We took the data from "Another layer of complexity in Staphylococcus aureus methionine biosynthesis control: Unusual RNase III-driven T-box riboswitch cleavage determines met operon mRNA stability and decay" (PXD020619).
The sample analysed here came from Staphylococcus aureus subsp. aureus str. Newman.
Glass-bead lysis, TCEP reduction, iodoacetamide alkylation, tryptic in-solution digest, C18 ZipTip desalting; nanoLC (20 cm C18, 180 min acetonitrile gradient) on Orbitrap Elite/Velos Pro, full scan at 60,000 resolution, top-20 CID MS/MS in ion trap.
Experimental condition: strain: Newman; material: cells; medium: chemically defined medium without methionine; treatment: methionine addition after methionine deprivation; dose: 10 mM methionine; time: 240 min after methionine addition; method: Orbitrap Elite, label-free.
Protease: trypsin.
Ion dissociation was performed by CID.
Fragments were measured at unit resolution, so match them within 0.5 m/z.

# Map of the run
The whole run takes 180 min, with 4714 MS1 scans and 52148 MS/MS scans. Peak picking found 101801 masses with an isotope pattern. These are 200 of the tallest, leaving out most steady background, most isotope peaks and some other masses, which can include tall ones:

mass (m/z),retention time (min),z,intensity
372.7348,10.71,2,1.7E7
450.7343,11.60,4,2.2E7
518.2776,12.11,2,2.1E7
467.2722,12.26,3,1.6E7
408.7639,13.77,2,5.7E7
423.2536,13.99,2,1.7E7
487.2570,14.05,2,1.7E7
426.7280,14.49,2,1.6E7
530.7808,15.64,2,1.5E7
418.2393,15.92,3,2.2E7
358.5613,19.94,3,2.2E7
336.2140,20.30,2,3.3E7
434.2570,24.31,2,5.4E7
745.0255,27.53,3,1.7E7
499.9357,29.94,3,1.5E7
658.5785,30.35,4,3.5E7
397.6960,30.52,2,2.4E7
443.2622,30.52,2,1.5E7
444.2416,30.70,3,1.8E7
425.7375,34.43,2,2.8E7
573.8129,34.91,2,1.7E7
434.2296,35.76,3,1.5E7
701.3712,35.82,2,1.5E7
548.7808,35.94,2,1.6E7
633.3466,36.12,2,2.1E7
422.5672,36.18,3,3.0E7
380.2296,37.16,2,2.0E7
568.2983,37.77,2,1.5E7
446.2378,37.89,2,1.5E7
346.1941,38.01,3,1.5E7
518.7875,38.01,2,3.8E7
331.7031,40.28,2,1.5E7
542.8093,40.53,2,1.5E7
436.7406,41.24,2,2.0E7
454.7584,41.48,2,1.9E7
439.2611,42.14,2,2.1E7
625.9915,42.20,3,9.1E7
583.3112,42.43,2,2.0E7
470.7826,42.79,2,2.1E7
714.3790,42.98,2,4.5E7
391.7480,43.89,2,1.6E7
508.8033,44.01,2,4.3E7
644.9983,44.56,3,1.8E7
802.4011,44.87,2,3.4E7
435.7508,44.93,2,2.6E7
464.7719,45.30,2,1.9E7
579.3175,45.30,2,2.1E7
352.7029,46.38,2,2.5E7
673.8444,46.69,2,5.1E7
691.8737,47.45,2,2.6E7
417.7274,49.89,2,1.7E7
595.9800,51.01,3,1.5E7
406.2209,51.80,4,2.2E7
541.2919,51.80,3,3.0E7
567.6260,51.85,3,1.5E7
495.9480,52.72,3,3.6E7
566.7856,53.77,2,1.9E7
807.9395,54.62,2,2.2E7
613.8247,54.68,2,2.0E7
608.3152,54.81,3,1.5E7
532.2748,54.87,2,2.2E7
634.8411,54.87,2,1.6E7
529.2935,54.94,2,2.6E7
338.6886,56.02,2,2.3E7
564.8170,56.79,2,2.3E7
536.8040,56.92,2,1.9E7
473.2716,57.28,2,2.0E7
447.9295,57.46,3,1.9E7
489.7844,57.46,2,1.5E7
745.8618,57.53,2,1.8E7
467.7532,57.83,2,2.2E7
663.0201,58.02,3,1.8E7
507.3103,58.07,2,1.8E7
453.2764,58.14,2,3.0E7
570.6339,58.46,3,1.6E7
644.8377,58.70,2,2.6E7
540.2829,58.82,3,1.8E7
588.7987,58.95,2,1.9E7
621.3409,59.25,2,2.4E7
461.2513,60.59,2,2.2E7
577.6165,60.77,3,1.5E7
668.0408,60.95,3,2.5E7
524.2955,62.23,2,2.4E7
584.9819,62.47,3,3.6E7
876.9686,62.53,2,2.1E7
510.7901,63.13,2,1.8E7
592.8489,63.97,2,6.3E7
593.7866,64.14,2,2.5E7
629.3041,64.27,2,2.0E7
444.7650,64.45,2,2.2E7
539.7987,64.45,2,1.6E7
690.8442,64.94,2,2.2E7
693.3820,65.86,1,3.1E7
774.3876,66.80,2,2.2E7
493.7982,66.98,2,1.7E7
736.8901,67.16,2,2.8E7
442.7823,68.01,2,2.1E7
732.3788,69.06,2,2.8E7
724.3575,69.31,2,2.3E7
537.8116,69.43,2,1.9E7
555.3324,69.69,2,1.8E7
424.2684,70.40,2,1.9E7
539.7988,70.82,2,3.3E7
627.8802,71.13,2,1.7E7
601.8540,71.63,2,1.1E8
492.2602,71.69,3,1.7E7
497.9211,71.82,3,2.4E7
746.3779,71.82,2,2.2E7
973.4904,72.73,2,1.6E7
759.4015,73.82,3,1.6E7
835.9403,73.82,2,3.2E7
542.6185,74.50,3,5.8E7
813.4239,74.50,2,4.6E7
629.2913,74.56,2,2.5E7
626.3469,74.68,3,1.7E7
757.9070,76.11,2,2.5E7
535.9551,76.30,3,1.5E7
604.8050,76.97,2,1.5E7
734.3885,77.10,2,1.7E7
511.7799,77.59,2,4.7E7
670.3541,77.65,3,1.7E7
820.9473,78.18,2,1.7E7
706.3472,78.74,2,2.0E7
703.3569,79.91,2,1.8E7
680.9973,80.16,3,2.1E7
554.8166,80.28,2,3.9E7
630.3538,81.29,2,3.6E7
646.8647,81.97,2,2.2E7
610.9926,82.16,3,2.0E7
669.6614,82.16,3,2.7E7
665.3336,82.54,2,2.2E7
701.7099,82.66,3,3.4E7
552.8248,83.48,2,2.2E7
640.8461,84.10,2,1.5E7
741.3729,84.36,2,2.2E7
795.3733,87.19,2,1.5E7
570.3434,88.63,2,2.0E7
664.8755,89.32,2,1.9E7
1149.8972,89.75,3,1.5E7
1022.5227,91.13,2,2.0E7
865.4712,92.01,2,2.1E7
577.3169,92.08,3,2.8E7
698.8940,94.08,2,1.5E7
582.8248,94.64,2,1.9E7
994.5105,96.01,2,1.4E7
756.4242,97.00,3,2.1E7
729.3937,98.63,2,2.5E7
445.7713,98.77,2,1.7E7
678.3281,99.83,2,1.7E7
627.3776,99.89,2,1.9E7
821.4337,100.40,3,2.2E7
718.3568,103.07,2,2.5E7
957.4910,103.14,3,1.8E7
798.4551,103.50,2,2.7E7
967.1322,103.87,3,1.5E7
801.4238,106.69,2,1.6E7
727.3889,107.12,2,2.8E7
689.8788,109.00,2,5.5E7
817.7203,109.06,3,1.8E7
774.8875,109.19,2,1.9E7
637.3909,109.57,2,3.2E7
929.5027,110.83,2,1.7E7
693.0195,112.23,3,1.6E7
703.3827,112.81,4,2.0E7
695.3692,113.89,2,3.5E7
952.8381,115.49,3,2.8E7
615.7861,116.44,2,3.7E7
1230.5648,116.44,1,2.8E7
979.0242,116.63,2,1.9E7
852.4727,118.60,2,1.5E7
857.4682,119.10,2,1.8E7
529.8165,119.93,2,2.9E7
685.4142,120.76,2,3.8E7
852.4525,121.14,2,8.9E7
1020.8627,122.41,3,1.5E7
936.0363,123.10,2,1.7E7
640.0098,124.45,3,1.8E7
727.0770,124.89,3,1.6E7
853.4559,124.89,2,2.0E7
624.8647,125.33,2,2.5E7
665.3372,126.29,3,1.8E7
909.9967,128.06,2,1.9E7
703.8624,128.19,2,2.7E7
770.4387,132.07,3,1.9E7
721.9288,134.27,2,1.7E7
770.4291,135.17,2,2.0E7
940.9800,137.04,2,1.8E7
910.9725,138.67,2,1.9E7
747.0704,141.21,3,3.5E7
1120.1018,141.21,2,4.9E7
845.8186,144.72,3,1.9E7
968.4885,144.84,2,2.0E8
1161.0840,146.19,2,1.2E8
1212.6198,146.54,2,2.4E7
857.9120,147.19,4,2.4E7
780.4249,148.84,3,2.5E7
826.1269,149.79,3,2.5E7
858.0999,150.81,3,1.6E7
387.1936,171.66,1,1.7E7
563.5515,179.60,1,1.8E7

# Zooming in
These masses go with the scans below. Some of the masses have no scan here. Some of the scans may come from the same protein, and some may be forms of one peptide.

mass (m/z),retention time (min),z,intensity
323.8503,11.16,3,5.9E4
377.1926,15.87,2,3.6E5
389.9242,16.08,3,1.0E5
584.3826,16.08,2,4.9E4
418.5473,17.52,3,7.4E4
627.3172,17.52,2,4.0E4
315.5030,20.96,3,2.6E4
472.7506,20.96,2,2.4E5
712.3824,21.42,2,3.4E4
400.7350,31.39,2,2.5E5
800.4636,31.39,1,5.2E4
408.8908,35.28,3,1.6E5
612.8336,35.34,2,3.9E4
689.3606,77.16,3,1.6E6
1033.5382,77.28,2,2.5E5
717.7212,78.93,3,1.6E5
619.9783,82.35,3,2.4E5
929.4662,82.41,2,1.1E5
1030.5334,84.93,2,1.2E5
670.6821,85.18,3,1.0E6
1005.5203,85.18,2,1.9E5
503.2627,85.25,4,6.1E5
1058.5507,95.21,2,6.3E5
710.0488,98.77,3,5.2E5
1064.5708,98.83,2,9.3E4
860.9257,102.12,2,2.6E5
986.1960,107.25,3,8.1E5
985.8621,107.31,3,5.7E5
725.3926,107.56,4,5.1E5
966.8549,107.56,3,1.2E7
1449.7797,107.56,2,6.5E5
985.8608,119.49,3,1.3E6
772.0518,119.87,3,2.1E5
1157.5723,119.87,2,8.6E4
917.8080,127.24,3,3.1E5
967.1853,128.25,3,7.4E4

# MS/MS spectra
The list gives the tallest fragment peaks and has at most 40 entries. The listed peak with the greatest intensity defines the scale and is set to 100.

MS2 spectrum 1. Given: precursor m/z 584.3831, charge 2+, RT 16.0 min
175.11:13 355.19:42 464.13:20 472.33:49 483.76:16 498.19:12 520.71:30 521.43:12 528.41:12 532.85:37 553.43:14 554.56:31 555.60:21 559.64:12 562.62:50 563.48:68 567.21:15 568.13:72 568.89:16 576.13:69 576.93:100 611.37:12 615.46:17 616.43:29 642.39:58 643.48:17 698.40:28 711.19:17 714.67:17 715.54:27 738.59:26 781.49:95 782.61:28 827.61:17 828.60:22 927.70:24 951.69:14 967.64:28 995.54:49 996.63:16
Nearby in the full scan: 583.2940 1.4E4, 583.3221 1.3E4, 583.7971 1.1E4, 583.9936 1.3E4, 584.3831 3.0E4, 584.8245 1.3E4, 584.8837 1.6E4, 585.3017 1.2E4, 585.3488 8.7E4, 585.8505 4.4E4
Ranking:
  KIVIVSAPGKR, 0.90
Peaks accounted for:
175.11 → y1
464.13 → y9²⁺
528.41 → y5
553.43 → b5
615.46 → y6
714.67 → y7
827.61 → y8

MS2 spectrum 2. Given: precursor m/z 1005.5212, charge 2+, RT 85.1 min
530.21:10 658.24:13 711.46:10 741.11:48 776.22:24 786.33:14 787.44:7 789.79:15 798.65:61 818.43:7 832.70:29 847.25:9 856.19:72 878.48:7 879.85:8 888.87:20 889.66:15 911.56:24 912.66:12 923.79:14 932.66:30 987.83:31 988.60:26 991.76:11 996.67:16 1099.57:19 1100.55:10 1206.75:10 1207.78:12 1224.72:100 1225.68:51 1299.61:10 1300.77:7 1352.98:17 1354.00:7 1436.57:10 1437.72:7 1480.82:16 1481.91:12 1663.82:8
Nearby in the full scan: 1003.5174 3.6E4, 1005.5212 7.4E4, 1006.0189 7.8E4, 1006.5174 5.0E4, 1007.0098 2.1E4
Ranking:
  WLN[Deamidated]DGAKPTDTVHNILSK, 0.98
Peaks accounted for:
530.21 → b4
658.24 → b6
711.46 → y6
741.11 → y14²⁺
786.33 → b7
787.44 → b7+i
798.65 → y15²⁺
832.70 → b15²⁺
856.19 → y16²⁺
911.56 → y8
932.66 → b17²⁺
996.67 → parent-H2O²⁺
1099.57 → b10
1100.55 → b10+i
1206.75 → y11-H2O
1224.72 → y11
1225.68 → y11+i
1299.61 → b12
1300.77 → b12+i
1352.98 → y12
1354.00 → y12+i
1436.57 → b13
1437.72 → b13+i
1480.82 → y14
1481.91 → y14+i
1663.82 → b15

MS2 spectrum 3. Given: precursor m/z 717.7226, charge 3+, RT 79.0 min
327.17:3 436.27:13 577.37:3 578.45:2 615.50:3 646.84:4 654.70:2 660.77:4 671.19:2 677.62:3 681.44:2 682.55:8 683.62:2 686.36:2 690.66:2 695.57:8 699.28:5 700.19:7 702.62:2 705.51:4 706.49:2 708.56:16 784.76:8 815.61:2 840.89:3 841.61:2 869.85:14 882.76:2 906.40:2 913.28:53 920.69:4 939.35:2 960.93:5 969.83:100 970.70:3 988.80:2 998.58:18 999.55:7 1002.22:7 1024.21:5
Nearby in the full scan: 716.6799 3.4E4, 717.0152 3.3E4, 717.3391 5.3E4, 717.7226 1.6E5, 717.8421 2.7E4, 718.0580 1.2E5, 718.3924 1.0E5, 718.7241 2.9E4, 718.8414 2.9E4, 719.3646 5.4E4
Ranking:
  NVISGISC[Carbamidomethyl]DKDFTVINIKK, 0.99
Peaks accounted for:
327.17 → b3
615.50 → y5
815.61 → y7
840.89 → y14²⁺
869.85 → y15²⁺
913.28 → y16²⁺
969.83 → y17²⁺

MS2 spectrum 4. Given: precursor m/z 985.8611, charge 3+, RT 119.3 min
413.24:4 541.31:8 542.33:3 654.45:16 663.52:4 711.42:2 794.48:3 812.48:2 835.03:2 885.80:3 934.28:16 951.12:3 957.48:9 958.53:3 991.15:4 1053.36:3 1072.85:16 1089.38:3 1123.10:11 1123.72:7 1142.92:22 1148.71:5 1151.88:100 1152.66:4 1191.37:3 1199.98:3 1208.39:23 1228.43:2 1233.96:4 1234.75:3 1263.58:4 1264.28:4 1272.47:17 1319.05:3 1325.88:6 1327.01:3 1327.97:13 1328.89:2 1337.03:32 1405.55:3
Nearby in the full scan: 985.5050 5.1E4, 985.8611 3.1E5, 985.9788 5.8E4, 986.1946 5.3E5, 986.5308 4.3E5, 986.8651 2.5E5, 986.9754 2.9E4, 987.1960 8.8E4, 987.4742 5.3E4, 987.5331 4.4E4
Ranking:
  [Carbamidomethyl]-IIEQIGTYNPTSANAPEIKVDEALALK, 0.75
Peaks accounted for:
413.24 → b3
541.31 → b4
542.33 → b4+i
654.45 → b5
663.52 → y12²⁺
711.42 → b6
794.48 → b7-H2O
812.48 → b7
835.03 → y16²⁺
934.28 → y18²⁺
957.48 → b8-H2O
991.15 → y19²⁺
1072.85 → y20²⁺
1123.10 → y21²⁺
1142.92 → y22-H2O²⁺
1151.88 → y22²⁺
1208.39 → y23²⁺
1272.47 → y24²⁺
1325.88 → y12
1327.01 → y12+i
1327.97 → y25-H2O²⁺
1337.03 → y25²⁺
1405.55 → b26²⁺

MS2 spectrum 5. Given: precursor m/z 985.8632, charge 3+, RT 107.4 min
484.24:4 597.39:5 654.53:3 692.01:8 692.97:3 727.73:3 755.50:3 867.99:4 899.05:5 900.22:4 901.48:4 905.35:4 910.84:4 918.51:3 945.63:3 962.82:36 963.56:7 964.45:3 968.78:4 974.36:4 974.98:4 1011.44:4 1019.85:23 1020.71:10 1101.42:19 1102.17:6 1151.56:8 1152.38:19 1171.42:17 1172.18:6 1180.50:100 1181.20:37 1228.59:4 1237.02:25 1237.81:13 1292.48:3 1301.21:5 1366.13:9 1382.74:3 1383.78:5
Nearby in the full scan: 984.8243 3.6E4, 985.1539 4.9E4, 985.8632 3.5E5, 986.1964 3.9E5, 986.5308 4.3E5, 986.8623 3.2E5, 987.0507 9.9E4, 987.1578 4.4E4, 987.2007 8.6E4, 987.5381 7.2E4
Ranking:
  IIEQIGTYNPTSANAPEIK[Carbamidomethyl]VDEALALK, 0.10
  IIEQIGTYNPTSANAPEIKVD[Carbamidomethyl]EALALK, 0.10
  IIEQIGTYNPTSANAPEIKVDE[Carbamidomethyl]ALALK, 0.05
  IIEQIGTYNPTSANAPE[Carbamidomethyl]IKVDEALALK, 0.05
Peaks accounted for (first sequence):
484.24 → b4
597.39 → b5
654.53 → b6
692.01 → y12²⁺
755.50 → b7
901.48 → b8-NH3
918.51 → b8
962.82 → y18²⁺
1019.85 → y19²⁺
1101.42 → y20²⁺
1151.56 → y21²⁺
1171.42 → y22-H2O²⁺ or y22-NH3²⁺
1180.50 → y22²⁺
1237.02 → y23²⁺
1382.74 → y12

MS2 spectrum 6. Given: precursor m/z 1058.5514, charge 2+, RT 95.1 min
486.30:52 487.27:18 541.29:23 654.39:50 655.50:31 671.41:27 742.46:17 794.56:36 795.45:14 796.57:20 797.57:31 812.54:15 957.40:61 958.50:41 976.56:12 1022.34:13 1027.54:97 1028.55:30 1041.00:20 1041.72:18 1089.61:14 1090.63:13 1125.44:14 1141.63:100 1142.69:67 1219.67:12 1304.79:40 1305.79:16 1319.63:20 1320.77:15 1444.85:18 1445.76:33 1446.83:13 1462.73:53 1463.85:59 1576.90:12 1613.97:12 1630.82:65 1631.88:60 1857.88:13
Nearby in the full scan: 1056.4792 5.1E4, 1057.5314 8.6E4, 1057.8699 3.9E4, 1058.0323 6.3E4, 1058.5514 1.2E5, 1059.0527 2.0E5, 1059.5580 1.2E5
Ranking:
  [Carbamidomethyl]-IIEQIGTYNPTSANAPEIK, 0.35
Peaks accounted for:
486.30 → y4
487.27 → y4+i
541.29 → b4
654.39 → b5
671.41 → y6
742.46 → y7
812.54 → b7
1027.54 → y10
1028.55 → y10+i
1089.61 → b9
1141.63 → y11
1142.69 → y11+i
1304.79 → y12
1305.79 → y12+i
1445.76 → b13
1446.83 → b13+i
1462.73 → y14
1463.85 → y14+i
1630.82 → b15
1631.88 → b15+i

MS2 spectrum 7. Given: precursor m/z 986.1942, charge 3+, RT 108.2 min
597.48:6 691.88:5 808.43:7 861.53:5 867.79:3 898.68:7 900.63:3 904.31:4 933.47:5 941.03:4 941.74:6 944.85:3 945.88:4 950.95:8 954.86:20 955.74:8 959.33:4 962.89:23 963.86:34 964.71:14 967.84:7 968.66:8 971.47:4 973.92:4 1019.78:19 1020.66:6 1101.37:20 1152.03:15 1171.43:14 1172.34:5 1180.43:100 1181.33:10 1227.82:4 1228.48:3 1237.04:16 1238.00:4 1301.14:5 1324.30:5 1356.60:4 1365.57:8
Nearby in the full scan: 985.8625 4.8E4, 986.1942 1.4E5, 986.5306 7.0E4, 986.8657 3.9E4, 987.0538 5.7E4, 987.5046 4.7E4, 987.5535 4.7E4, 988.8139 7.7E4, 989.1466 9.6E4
Ranking: no confident match

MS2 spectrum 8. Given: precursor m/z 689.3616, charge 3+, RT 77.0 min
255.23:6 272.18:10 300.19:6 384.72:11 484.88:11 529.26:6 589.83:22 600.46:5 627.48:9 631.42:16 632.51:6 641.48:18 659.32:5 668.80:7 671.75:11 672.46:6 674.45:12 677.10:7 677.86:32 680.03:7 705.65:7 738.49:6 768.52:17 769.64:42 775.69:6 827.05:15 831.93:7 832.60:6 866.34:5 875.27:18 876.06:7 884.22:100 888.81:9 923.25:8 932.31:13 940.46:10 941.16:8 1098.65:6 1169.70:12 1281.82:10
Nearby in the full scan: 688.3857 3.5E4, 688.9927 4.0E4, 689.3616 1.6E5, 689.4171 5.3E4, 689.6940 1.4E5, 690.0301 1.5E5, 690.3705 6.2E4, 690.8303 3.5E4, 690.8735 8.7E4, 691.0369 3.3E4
Ranking: none found

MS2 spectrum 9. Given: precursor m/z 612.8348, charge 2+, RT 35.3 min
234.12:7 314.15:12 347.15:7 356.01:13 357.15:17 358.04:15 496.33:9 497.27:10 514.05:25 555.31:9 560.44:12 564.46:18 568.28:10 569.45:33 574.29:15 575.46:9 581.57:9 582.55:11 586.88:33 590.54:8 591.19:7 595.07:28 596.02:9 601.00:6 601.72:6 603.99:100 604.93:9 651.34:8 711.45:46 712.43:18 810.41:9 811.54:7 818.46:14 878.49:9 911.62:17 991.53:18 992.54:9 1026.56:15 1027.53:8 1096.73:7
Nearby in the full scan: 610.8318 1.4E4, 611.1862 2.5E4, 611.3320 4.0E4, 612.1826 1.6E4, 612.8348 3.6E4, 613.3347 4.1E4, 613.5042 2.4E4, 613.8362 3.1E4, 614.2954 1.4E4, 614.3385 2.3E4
Relative to scan 2, the neutral mass is about 785.37 Da lighter. The peaks in common include scan 2's y6 and y8. Shifted by that mass: scan 2's b10 to 314.15 (b3 here), b13 to 651.34 (b6 here), b15 to 878.49 (b8 here).
Ranking:
  PTDTVHNILSK, 0.99
Peaks accounted for:
234.12 → y2
314.15 → b3
347.15 → y3
496.33 → b5-H2O or b9²⁺
514.05 → y9²⁺
555.31 → y10-H2O²⁺
564.46 → y10²⁺
574.29 → y5
603.99 → parent-H2O²⁺
651.34 → b6
711.45 → y6
712.43 → y6+i
810.41 → y7
878.49 → b8
911.62 → y8
991.53 → b9
992.54 → b9+i
1026.56 → y9
1027.53 → y9+i

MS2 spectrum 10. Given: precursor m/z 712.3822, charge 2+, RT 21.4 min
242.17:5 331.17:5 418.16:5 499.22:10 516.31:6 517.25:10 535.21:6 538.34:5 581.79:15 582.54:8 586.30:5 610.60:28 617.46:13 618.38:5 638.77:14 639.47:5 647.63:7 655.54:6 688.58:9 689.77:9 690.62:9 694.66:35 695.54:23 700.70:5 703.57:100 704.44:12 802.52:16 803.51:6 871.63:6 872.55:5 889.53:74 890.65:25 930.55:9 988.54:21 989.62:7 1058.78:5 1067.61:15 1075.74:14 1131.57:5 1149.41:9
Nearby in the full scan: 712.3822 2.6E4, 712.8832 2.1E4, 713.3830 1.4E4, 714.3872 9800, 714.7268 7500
Ranking:
  FGGSSVSNATQIKK, 0.99
Peaks accounted for:
331.17 → b4-H2O
418.16 → b5-H2O
499.22 → y4-NH3
516.31 → y4
517.25 → b6-H2O
535.21 → b6
538.34 → y10²⁺
581.79 → y11²⁺
610.60 → y12²⁺
617.46 → y5
618.38 → y5+i
638.77 → y13²⁺
688.58 → y6
703.57 → parent-H2O²⁺
802.52 → y7
803.51 → y7+i
871.63 → y8-H2O
889.53 → y8
890.65 → y8+i
988.54 → y9
989.62 → y9+i
1058.78 → y10-NH3
1075.74 → y10
1131.57 → b12-H2O
1149.41 → b12

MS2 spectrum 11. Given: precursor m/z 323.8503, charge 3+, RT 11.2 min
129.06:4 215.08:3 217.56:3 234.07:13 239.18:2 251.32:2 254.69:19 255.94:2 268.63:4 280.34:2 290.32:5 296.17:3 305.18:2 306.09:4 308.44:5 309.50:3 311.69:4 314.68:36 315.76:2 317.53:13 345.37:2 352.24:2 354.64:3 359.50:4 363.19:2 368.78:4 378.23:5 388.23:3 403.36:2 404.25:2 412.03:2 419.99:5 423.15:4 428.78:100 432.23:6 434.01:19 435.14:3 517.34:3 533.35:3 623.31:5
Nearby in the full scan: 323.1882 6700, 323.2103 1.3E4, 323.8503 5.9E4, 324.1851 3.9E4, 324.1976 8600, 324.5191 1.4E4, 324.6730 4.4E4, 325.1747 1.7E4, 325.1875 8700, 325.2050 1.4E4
Ranking:
  ITHALAESK, 0.99
Peaks accounted for:
215.08 → b2
217.56 → y4²⁺
234.07 → y2
352.24 → b3
363.19 → y3
378.23 → y7²⁺
423.15 → b4
428.78 → y8²⁺
434.01 → y4
435.14 → y4+i

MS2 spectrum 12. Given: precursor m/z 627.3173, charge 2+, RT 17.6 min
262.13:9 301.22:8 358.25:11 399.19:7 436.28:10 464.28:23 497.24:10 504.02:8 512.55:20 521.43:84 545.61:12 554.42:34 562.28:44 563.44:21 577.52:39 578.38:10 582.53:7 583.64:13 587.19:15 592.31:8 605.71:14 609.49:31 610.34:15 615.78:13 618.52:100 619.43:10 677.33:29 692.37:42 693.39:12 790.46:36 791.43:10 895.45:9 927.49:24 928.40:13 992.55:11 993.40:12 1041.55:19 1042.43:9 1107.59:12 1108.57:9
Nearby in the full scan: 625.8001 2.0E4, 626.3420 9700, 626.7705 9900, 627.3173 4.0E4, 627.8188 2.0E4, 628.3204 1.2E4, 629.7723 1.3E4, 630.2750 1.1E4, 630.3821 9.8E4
Ranking:
  VINHLDYHDK, 0.99
Peaks accounted for:
262.13 → y2
399.19 → y3
436.28 → a4
464.28 → b4
521.43 → y8²⁺
554.42 → b9²⁺
562.28 → y4
563.44 → y4+i
577.52 → b5
578.38 → b5+i
618.52 → parent-H2O²⁺
677.33 → y5
692.37 → b6
693.39 → b6+i
790.46 → y6
791.43 → y6+i
927.49 → y7
928.40 → y7+i
992.55 → b8
1041.55 → y8
1042.43 → y8+i
1107.59 → b9
1108.57 → b9+i

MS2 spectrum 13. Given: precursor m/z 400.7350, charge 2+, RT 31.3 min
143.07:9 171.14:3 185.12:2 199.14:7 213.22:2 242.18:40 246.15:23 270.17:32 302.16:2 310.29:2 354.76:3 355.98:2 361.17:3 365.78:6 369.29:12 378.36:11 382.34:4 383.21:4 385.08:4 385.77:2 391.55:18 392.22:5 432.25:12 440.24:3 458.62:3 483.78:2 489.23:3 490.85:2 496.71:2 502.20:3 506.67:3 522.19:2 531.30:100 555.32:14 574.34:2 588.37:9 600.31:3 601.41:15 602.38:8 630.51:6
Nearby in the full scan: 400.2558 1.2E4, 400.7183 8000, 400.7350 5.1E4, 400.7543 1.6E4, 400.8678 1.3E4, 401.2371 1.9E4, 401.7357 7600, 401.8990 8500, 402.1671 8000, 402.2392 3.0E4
Ranking:
  [Carbamidomethyl]-IVVADAR, 0.85
Peaks accounted for:
143.07 → a1
171.14 → b1
242.18 → a2
246.15 → y2
270.17 → b2
361.17 → y3
369.29 → b3
391.55 → parent-H2O²⁺
432.25 → y4
440.24 → b4
531.30 → y5
555.32 → b5
630.51 → y6

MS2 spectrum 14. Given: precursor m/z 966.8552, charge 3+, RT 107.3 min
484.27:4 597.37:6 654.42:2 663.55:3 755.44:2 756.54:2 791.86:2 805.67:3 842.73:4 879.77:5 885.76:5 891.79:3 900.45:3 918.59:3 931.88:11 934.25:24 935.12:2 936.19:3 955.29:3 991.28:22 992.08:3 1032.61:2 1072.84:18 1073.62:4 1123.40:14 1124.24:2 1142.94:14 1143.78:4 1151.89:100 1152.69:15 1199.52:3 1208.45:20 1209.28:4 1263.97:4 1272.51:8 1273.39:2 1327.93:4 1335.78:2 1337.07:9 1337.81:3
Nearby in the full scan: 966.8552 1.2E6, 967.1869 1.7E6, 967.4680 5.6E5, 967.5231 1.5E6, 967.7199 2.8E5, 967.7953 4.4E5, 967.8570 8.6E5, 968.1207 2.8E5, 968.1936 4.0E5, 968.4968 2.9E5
Ranking:
  IIEQIGTYNPTSANAPEIKVDEALALK, 0.90
Peaks accounted for:
484.27 → b4
597.37 → b5
654.42 → b6
663.55 → y12²⁺
755.44 → b7
918.59 → b8
934.25 → y18²⁺
991.28 → y19²⁺
1032.61 → b9
1072.84 → y20²⁺
1123.40 → y21²⁺
1142.94 → y22-H2O²⁺ or y22-NH3²⁺
1151.89 → y22²⁺
1208.45 → y23²⁺
1272.51 → y24²⁺
1337.07 → y25²⁺

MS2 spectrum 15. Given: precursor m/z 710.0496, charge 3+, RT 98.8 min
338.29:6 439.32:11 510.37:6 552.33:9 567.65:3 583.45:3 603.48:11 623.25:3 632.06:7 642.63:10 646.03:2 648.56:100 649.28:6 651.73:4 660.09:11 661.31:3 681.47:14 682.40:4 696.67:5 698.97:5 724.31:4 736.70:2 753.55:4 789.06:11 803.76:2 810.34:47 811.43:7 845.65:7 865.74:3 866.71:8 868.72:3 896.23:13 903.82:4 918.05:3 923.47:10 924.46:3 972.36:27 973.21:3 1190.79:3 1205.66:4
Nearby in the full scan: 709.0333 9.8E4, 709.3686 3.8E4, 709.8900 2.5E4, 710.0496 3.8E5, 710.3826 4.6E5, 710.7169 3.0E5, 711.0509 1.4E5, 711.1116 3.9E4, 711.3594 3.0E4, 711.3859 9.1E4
Ranking:
  ANPNIIKDPELIEEITYR, 0.99
Peaks accounted for:
338.29 → y2
439.32 → y3
510.37 → b5
552.33 → y4
583.45 → y9²⁺
603.48 → b11²⁺
632.06 → y10²⁺
642.63 → y16-H2O³⁺
648.56 → y16³⁺
660.09 → b12²⁺
681.47 → y5
682.40 → y5+i
753.55 → y12²⁺
789.06 → b14²⁺
810.34 → y6 or y13²⁺
845.65 → b15²⁺
896.23 → b16²⁺
923.47 → y7
924.46 → y7+i
972.36 → y16²⁺
1205.66 → b11

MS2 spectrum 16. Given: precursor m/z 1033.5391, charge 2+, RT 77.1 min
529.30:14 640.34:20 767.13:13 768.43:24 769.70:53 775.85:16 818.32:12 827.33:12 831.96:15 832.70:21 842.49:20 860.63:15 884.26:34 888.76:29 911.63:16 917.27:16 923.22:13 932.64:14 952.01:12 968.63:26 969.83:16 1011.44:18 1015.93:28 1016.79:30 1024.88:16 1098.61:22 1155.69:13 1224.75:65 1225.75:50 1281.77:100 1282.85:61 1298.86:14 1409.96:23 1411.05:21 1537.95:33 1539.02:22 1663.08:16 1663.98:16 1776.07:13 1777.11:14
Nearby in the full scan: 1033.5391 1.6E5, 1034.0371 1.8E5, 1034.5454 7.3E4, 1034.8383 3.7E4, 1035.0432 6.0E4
Ranking: no peptide assigned

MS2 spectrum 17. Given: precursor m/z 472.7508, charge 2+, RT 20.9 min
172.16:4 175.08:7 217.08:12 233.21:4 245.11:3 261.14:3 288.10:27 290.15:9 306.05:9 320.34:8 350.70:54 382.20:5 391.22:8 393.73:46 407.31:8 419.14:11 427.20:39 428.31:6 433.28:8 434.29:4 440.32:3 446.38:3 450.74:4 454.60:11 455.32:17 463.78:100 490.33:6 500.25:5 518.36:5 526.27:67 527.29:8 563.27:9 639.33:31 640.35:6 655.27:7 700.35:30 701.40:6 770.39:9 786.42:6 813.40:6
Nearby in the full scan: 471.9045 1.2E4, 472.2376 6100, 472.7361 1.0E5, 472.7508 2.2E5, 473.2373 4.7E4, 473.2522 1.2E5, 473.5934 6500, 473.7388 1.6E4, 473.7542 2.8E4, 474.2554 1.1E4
Ranking:
  GTFIVHDR, 0.99
Peaks accounted for:
175.08 → y1
288.10 → b3-H2O
290.15 → y2
306.05 → b3
320.34 → y5²⁺
391.22 → a4
393.73 → y6²⁺
419.14 → b4
427.20 → y3
428.31 → y3+i
463.78 → parent-H2O²⁺
490.33 → a5
500.25 → b5-H2O
518.36 → b5
526.27 → y4
527.29 → y4+i
639.33 → y5
640.35 → y5+i
655.27 → b6
770.39 → b7
786.42 → y6

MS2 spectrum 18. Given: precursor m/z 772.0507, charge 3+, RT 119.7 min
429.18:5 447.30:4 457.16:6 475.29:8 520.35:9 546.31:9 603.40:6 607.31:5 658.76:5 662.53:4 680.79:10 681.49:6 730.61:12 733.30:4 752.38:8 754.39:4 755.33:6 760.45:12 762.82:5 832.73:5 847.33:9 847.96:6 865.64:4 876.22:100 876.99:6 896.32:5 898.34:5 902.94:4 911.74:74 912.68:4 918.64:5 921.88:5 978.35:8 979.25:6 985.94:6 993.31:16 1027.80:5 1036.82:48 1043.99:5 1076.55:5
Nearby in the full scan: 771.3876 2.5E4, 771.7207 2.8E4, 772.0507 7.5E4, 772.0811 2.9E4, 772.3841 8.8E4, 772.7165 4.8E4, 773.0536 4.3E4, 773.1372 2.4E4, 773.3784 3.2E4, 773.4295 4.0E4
Ranking:
  ELSYAGFSVFHDEALQPLYK, 0.99
Peaks accounted for:
475.29 → b4-H2O
520.35 → y4
546.31 → b5-H2O
607.31 → y10²⁺
680.79 → y11²⁺
730.61 → y12²⁺
847.33 → y14²⁺
876.22 → y15²⁺
911.74 → y16²⁺
993.31 → y17²⁺
1036.82 → y18²⁺
1076.55 → y9

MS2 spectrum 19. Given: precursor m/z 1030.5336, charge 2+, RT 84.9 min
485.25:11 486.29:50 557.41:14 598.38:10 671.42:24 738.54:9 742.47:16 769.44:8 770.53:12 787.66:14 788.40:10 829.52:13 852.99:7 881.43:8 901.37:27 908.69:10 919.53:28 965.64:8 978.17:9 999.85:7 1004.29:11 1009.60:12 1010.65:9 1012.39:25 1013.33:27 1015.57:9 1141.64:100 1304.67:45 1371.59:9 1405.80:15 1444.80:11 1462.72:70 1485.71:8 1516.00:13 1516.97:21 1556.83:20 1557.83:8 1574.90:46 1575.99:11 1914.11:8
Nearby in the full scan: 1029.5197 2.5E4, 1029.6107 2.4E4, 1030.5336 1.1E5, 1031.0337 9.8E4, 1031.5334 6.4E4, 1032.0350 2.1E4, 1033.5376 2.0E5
Ranking:
  IIEQ[Deamidated]IGTYNPTSANAPEIK, 0.95
Peaks accounted for:
485.25 → b4
486.29 → y4
557.41 → y5
598.38 → b5
671.42 → y6
738.54 → b7-H2O
742.47 → y7
788.40 → y15²⁺
829.52 → y8
852.99 → y16²⁺
901.37 → b8-H2O
908.69 → y17-H2O²⁺
919.53 → b8
1009.60 → y10-H2O
1010.65 → y10-H2O+i
1015.57 → b9-H2O
1141.64 → y11
1304.67 → y12
1405.80 → y13
1444.80 → y14-H2O
1462.72 → y14
1485.71 → b14-H2O
1556.83 → b15-H2O
1574.90 → b15
1914.11 → b18

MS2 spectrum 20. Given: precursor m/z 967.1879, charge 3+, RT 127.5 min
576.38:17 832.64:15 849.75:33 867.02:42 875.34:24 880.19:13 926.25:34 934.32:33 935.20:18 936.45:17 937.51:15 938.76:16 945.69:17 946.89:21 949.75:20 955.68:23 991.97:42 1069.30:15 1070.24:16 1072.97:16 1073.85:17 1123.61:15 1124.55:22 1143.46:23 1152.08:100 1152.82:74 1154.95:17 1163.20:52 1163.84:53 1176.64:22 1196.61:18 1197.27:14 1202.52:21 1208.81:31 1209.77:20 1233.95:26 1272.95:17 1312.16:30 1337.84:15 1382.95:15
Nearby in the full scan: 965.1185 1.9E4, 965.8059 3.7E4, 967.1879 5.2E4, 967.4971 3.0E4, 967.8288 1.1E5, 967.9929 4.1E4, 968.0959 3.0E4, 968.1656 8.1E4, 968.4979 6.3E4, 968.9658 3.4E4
Ranking:
  IIEQIGTYNPTSAN[Deamidated]APEIKVDEALALK, 0.45
  IIEQIGTYN[Deamidated]PTSANAPEIKVDEALALK, 0.25
Peaks accounted for (first sequence):
934.32 → y18²⁺
991.97 → y19²⁺
1072.97 → y20²⁺
1123.61 → y21²⁺
1152.08 → y22²⁺
1208.81 → y23²⁺
1272.95 → y24²⁺

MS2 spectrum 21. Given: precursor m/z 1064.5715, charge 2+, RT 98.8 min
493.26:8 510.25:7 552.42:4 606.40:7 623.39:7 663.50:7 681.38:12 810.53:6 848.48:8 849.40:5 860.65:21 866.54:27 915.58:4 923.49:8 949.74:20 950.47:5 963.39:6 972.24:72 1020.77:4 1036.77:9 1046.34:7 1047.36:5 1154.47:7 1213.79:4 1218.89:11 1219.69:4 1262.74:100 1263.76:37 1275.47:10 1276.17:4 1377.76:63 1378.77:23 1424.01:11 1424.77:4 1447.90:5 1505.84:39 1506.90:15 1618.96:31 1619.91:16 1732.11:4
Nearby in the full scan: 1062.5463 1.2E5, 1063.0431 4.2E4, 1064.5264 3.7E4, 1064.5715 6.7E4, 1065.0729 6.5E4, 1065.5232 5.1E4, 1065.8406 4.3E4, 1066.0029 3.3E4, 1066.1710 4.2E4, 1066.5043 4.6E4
Same neutral mass as scan 15, at another charge and at about the same time. Recurring here: scan 15's b5, y4, y5, y7 and y16²⁺.
Ranking:
  ANPNIIKDPELIEEITYR, 0.99
Peaks accounted for:
493.26 → b5-NH3
510.25 → b5
552.42 → y4
606.40 → b6-NH3
623.39 → b6
663.50 → y5-H2O
681.38 → y5
810.53 → y6
848.48 → b8-H2O
866.54 → b8
923.49 → y7
972.24 → y16²⁺
1036.77 → y8
1262.74 → y10
1263.76 → y10+i
1377.76 → y11
1378.77 → y11+i
1447.90 → b13
1505.84 → y12
1506.90 → y12+i
1618.96 → y13
1619.91 → y13+i
1732.11 → y14

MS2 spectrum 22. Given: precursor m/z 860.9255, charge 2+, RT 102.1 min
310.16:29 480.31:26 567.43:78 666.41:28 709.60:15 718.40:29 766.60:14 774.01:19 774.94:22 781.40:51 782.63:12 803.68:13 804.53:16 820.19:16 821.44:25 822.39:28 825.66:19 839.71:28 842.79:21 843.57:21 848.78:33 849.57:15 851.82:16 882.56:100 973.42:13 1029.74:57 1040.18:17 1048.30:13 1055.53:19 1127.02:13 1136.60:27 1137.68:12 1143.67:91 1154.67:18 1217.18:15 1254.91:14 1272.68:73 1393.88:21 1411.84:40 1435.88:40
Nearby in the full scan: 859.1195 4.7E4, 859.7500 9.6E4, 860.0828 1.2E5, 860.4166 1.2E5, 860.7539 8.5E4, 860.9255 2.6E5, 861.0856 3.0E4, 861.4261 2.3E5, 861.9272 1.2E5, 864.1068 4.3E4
Ranking:
  ATIYENFTDVSGIYK, 0.99
Peaks accounted for:
310.16 → y2
480.31 → y4
567.43 → y5
666.41 → y6
709.60 → y12-H2O²⁺
718.40 → y12²⁺
774.94 → y13²⁺
781.40 → y7
821.44 → b7-H2O
822.39 → b7-NH3
825.66 → y14²⁺
839.71 → b7
851.82 → parent-H2O²⁺
882.56 → y8
1029.74 → y9
1055.53 → b9
1136.60 → b10-H2O
1143.67 → y10
1154.67 → b10
1272.68 → y11
1393.88 → b13-H2O
1411.84 → b13
1435.88 → y12

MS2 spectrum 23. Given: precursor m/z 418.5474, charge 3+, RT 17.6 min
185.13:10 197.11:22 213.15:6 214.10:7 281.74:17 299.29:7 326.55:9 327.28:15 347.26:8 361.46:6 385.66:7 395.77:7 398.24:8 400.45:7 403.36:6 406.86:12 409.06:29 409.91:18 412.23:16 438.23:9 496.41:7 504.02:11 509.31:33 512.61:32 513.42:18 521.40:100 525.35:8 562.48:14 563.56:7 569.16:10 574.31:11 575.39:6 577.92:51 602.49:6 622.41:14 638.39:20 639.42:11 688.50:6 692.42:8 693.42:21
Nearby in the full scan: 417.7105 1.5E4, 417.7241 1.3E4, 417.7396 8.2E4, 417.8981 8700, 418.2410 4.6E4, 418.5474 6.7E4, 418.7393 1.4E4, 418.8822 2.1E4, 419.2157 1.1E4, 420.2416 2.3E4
The same neutral mass as scan 12, at another charge and at about the same time. The peaks in common include scan 12's b6, y4 and y8²⁺.
Ranking:
  VINHLDYHDK, 0.99
Peaks accounted for:
185.13 → a2
213.15 → b2
281.74 → y4²⁺
299.29 → a3
327.28 → b3
395.77 → y6²⁺
521.40 → y8²⁺
562.48 → y4
577.92 → y9²⁺
692.42 → b6

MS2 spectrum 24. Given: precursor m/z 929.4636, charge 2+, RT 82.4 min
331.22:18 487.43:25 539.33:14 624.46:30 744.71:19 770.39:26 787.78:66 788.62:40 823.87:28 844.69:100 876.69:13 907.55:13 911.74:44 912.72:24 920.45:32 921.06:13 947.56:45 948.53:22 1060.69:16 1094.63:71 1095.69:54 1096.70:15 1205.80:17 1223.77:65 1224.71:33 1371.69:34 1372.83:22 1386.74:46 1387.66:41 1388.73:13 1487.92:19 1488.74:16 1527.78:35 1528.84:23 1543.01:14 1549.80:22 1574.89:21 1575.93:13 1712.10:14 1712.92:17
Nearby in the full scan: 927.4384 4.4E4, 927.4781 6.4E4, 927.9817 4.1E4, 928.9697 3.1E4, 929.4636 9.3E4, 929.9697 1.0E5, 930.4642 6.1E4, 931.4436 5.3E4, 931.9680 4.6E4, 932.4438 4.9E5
Ranking:
  AVLSTYEFC[Carbamidomethyl]YHGVALK, 0.99
Peaks accounted for:
331.22 → y3
487.43 → y5
624.46 → y6
744.71 → y12²⁺
787.78 → y13²⁺
844.69 → y14²⁺
920.45 → parent-H2O²⁺
947.56 → y8
948.53 → y8+i
1094.63 → y9
1095.69 → y9+i
1223.77 → y10
1224.71 → y10+i
1371.69 → b11
1372.83 → b11+i
1386.74 → y11
1387.66 → y11+i
1487.92 → y12
1488.74 → y12+i
1527.78 → b13
1528.84 → b13+i
1574.89 → y13
1575.93 → y13+i

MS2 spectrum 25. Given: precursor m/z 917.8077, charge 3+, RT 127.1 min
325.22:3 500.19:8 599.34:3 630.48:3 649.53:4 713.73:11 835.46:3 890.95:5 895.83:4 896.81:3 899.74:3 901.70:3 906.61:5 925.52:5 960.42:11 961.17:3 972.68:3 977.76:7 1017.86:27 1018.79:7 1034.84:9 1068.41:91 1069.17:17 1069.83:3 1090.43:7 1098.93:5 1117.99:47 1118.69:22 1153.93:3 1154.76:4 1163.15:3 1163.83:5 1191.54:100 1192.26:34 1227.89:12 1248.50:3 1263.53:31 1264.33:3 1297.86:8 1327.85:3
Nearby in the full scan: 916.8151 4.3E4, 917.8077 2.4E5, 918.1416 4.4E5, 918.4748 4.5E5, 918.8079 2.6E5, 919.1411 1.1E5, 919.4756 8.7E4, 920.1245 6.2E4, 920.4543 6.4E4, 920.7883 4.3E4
Ranking:
  EAGIFVTDVPQEAQILDSAYSEIKK, 0.90
Peaks accounted for:
599.34 → b6-H2O
925.52 → y8
960.42 → y17²⁺
1017.86 → y18²⁺
1068.41 → y19²⁺
1117.99 → b21²⁺ or y20²⁺
1191.54 → y21²⁺

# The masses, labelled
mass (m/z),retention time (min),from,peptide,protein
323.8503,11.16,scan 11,ITHALAESK,thrA
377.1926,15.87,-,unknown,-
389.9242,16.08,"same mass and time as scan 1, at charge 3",KIVIVSAPGKR,thrA
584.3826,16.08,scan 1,KIVIVSAPGKR,thrA
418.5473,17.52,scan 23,VINHLDYHDK,thrA
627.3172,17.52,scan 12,VINHLDYHDK,thrA
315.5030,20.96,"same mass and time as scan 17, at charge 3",GTFIVHDR,thrA
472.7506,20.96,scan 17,GTFIVHDR,thrA
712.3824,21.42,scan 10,FGGSSVSNATQIKK,thrA
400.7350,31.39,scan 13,[Carbamidomethyl]-IVVADAR,rpsP
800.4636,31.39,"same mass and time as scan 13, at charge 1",[Carbamidomethyl]-IVVADAR,rpsP
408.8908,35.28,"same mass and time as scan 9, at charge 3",PTDTVHNILSK,rpsP
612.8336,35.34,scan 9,PTDTVHNILSK,rpsP
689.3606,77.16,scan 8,unknown,-
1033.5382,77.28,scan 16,unknown,-
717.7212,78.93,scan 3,NVISGISC[Carbamidomethyl]DKDFTVINIKK,thrA
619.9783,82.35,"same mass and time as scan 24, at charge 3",AVLSTYEFC[Carbamidomethyl]YHGVALK,thrA
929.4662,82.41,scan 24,AVLSTYEFC[Carbamidomethyl]YHGVALK,thrA
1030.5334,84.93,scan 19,IIEQ[Deamidated]IGTYNPTSANAPEIK,rpsP
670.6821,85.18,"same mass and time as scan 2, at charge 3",WLN[Deamidated]DGAKPTDTVHNILSK,rpsP
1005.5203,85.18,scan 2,WLN[Deamidated]DGAKPTDTVHNILSK,rpsP
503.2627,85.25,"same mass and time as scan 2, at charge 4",WLN[Deamidated]DGAKPTDTVHNILSK,rpsP
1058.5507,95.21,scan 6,[Carbamidomethyl]-IIEQIGTYNPTSANAPEIK (only a guess),"rpsP, if the peptide is right"
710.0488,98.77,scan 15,ANPNIIKDPELIEEITYR,thrA
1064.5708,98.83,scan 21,ANPNIIKDPELIEEITYR,thrA
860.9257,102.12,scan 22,ATIYENFTDVSGIYK,thrA
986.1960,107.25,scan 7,unknown,-
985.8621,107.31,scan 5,IIEQIGTYNPTSANAPEIK[Carbamidomethyl]VDEALALK (only a guess),"rpsP, if the peptide is right"
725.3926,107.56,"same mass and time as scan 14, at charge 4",IIEQIGTYNPTSANAPEIKVDEALALK,rpsP
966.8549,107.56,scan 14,IIEQIGTYNPTSANAPEIKVDEALALK,rpsP
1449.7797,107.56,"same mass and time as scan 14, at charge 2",IIEQIGTYNPTSANAPEIKVDEALALK,rpsP
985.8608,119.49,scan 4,[Carbamidomethyl]-IIEQIGTYNPTSANAPEIKVDEALALK (uncertain),"rpsP, if the peptide is right"
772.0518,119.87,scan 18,ELSYAGFSVFHDEALQPLYK,thrA
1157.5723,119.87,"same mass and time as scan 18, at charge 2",ELSYAGFSVFHDEALQPLYK,thrA
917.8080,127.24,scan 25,EAGIFVTDVPQEAQILDSAYSEIKK,thrA
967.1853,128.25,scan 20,IIEQIGTYNPTSAN[Deamidated]APEIKVDEALALK (only a guess),"rpsP, if the peptide is right"

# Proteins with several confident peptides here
- Scans 1, 3, 10, 11, 12, 15, 17, 18, 21, 22, 23, 24 and 25: 11 peptides of Aspartokinase (thrA, A0A0H3KCK0). These scans cover residues 10-23, 35-45, 63-72, 149-173, 216-248, 252-271, 288-295, 301-319, 408-416 and 443-458 of its 464 residues.
- Scans 2, 9, 13, 14 and 19: 5 peptides of Small ribosomal subunit protein bS16 (rpsP, A6QGD8). These scans cover residues 20-26 and 33-77 of its 91 residues. Scans 4, 5, 6 and 20 may belong here too.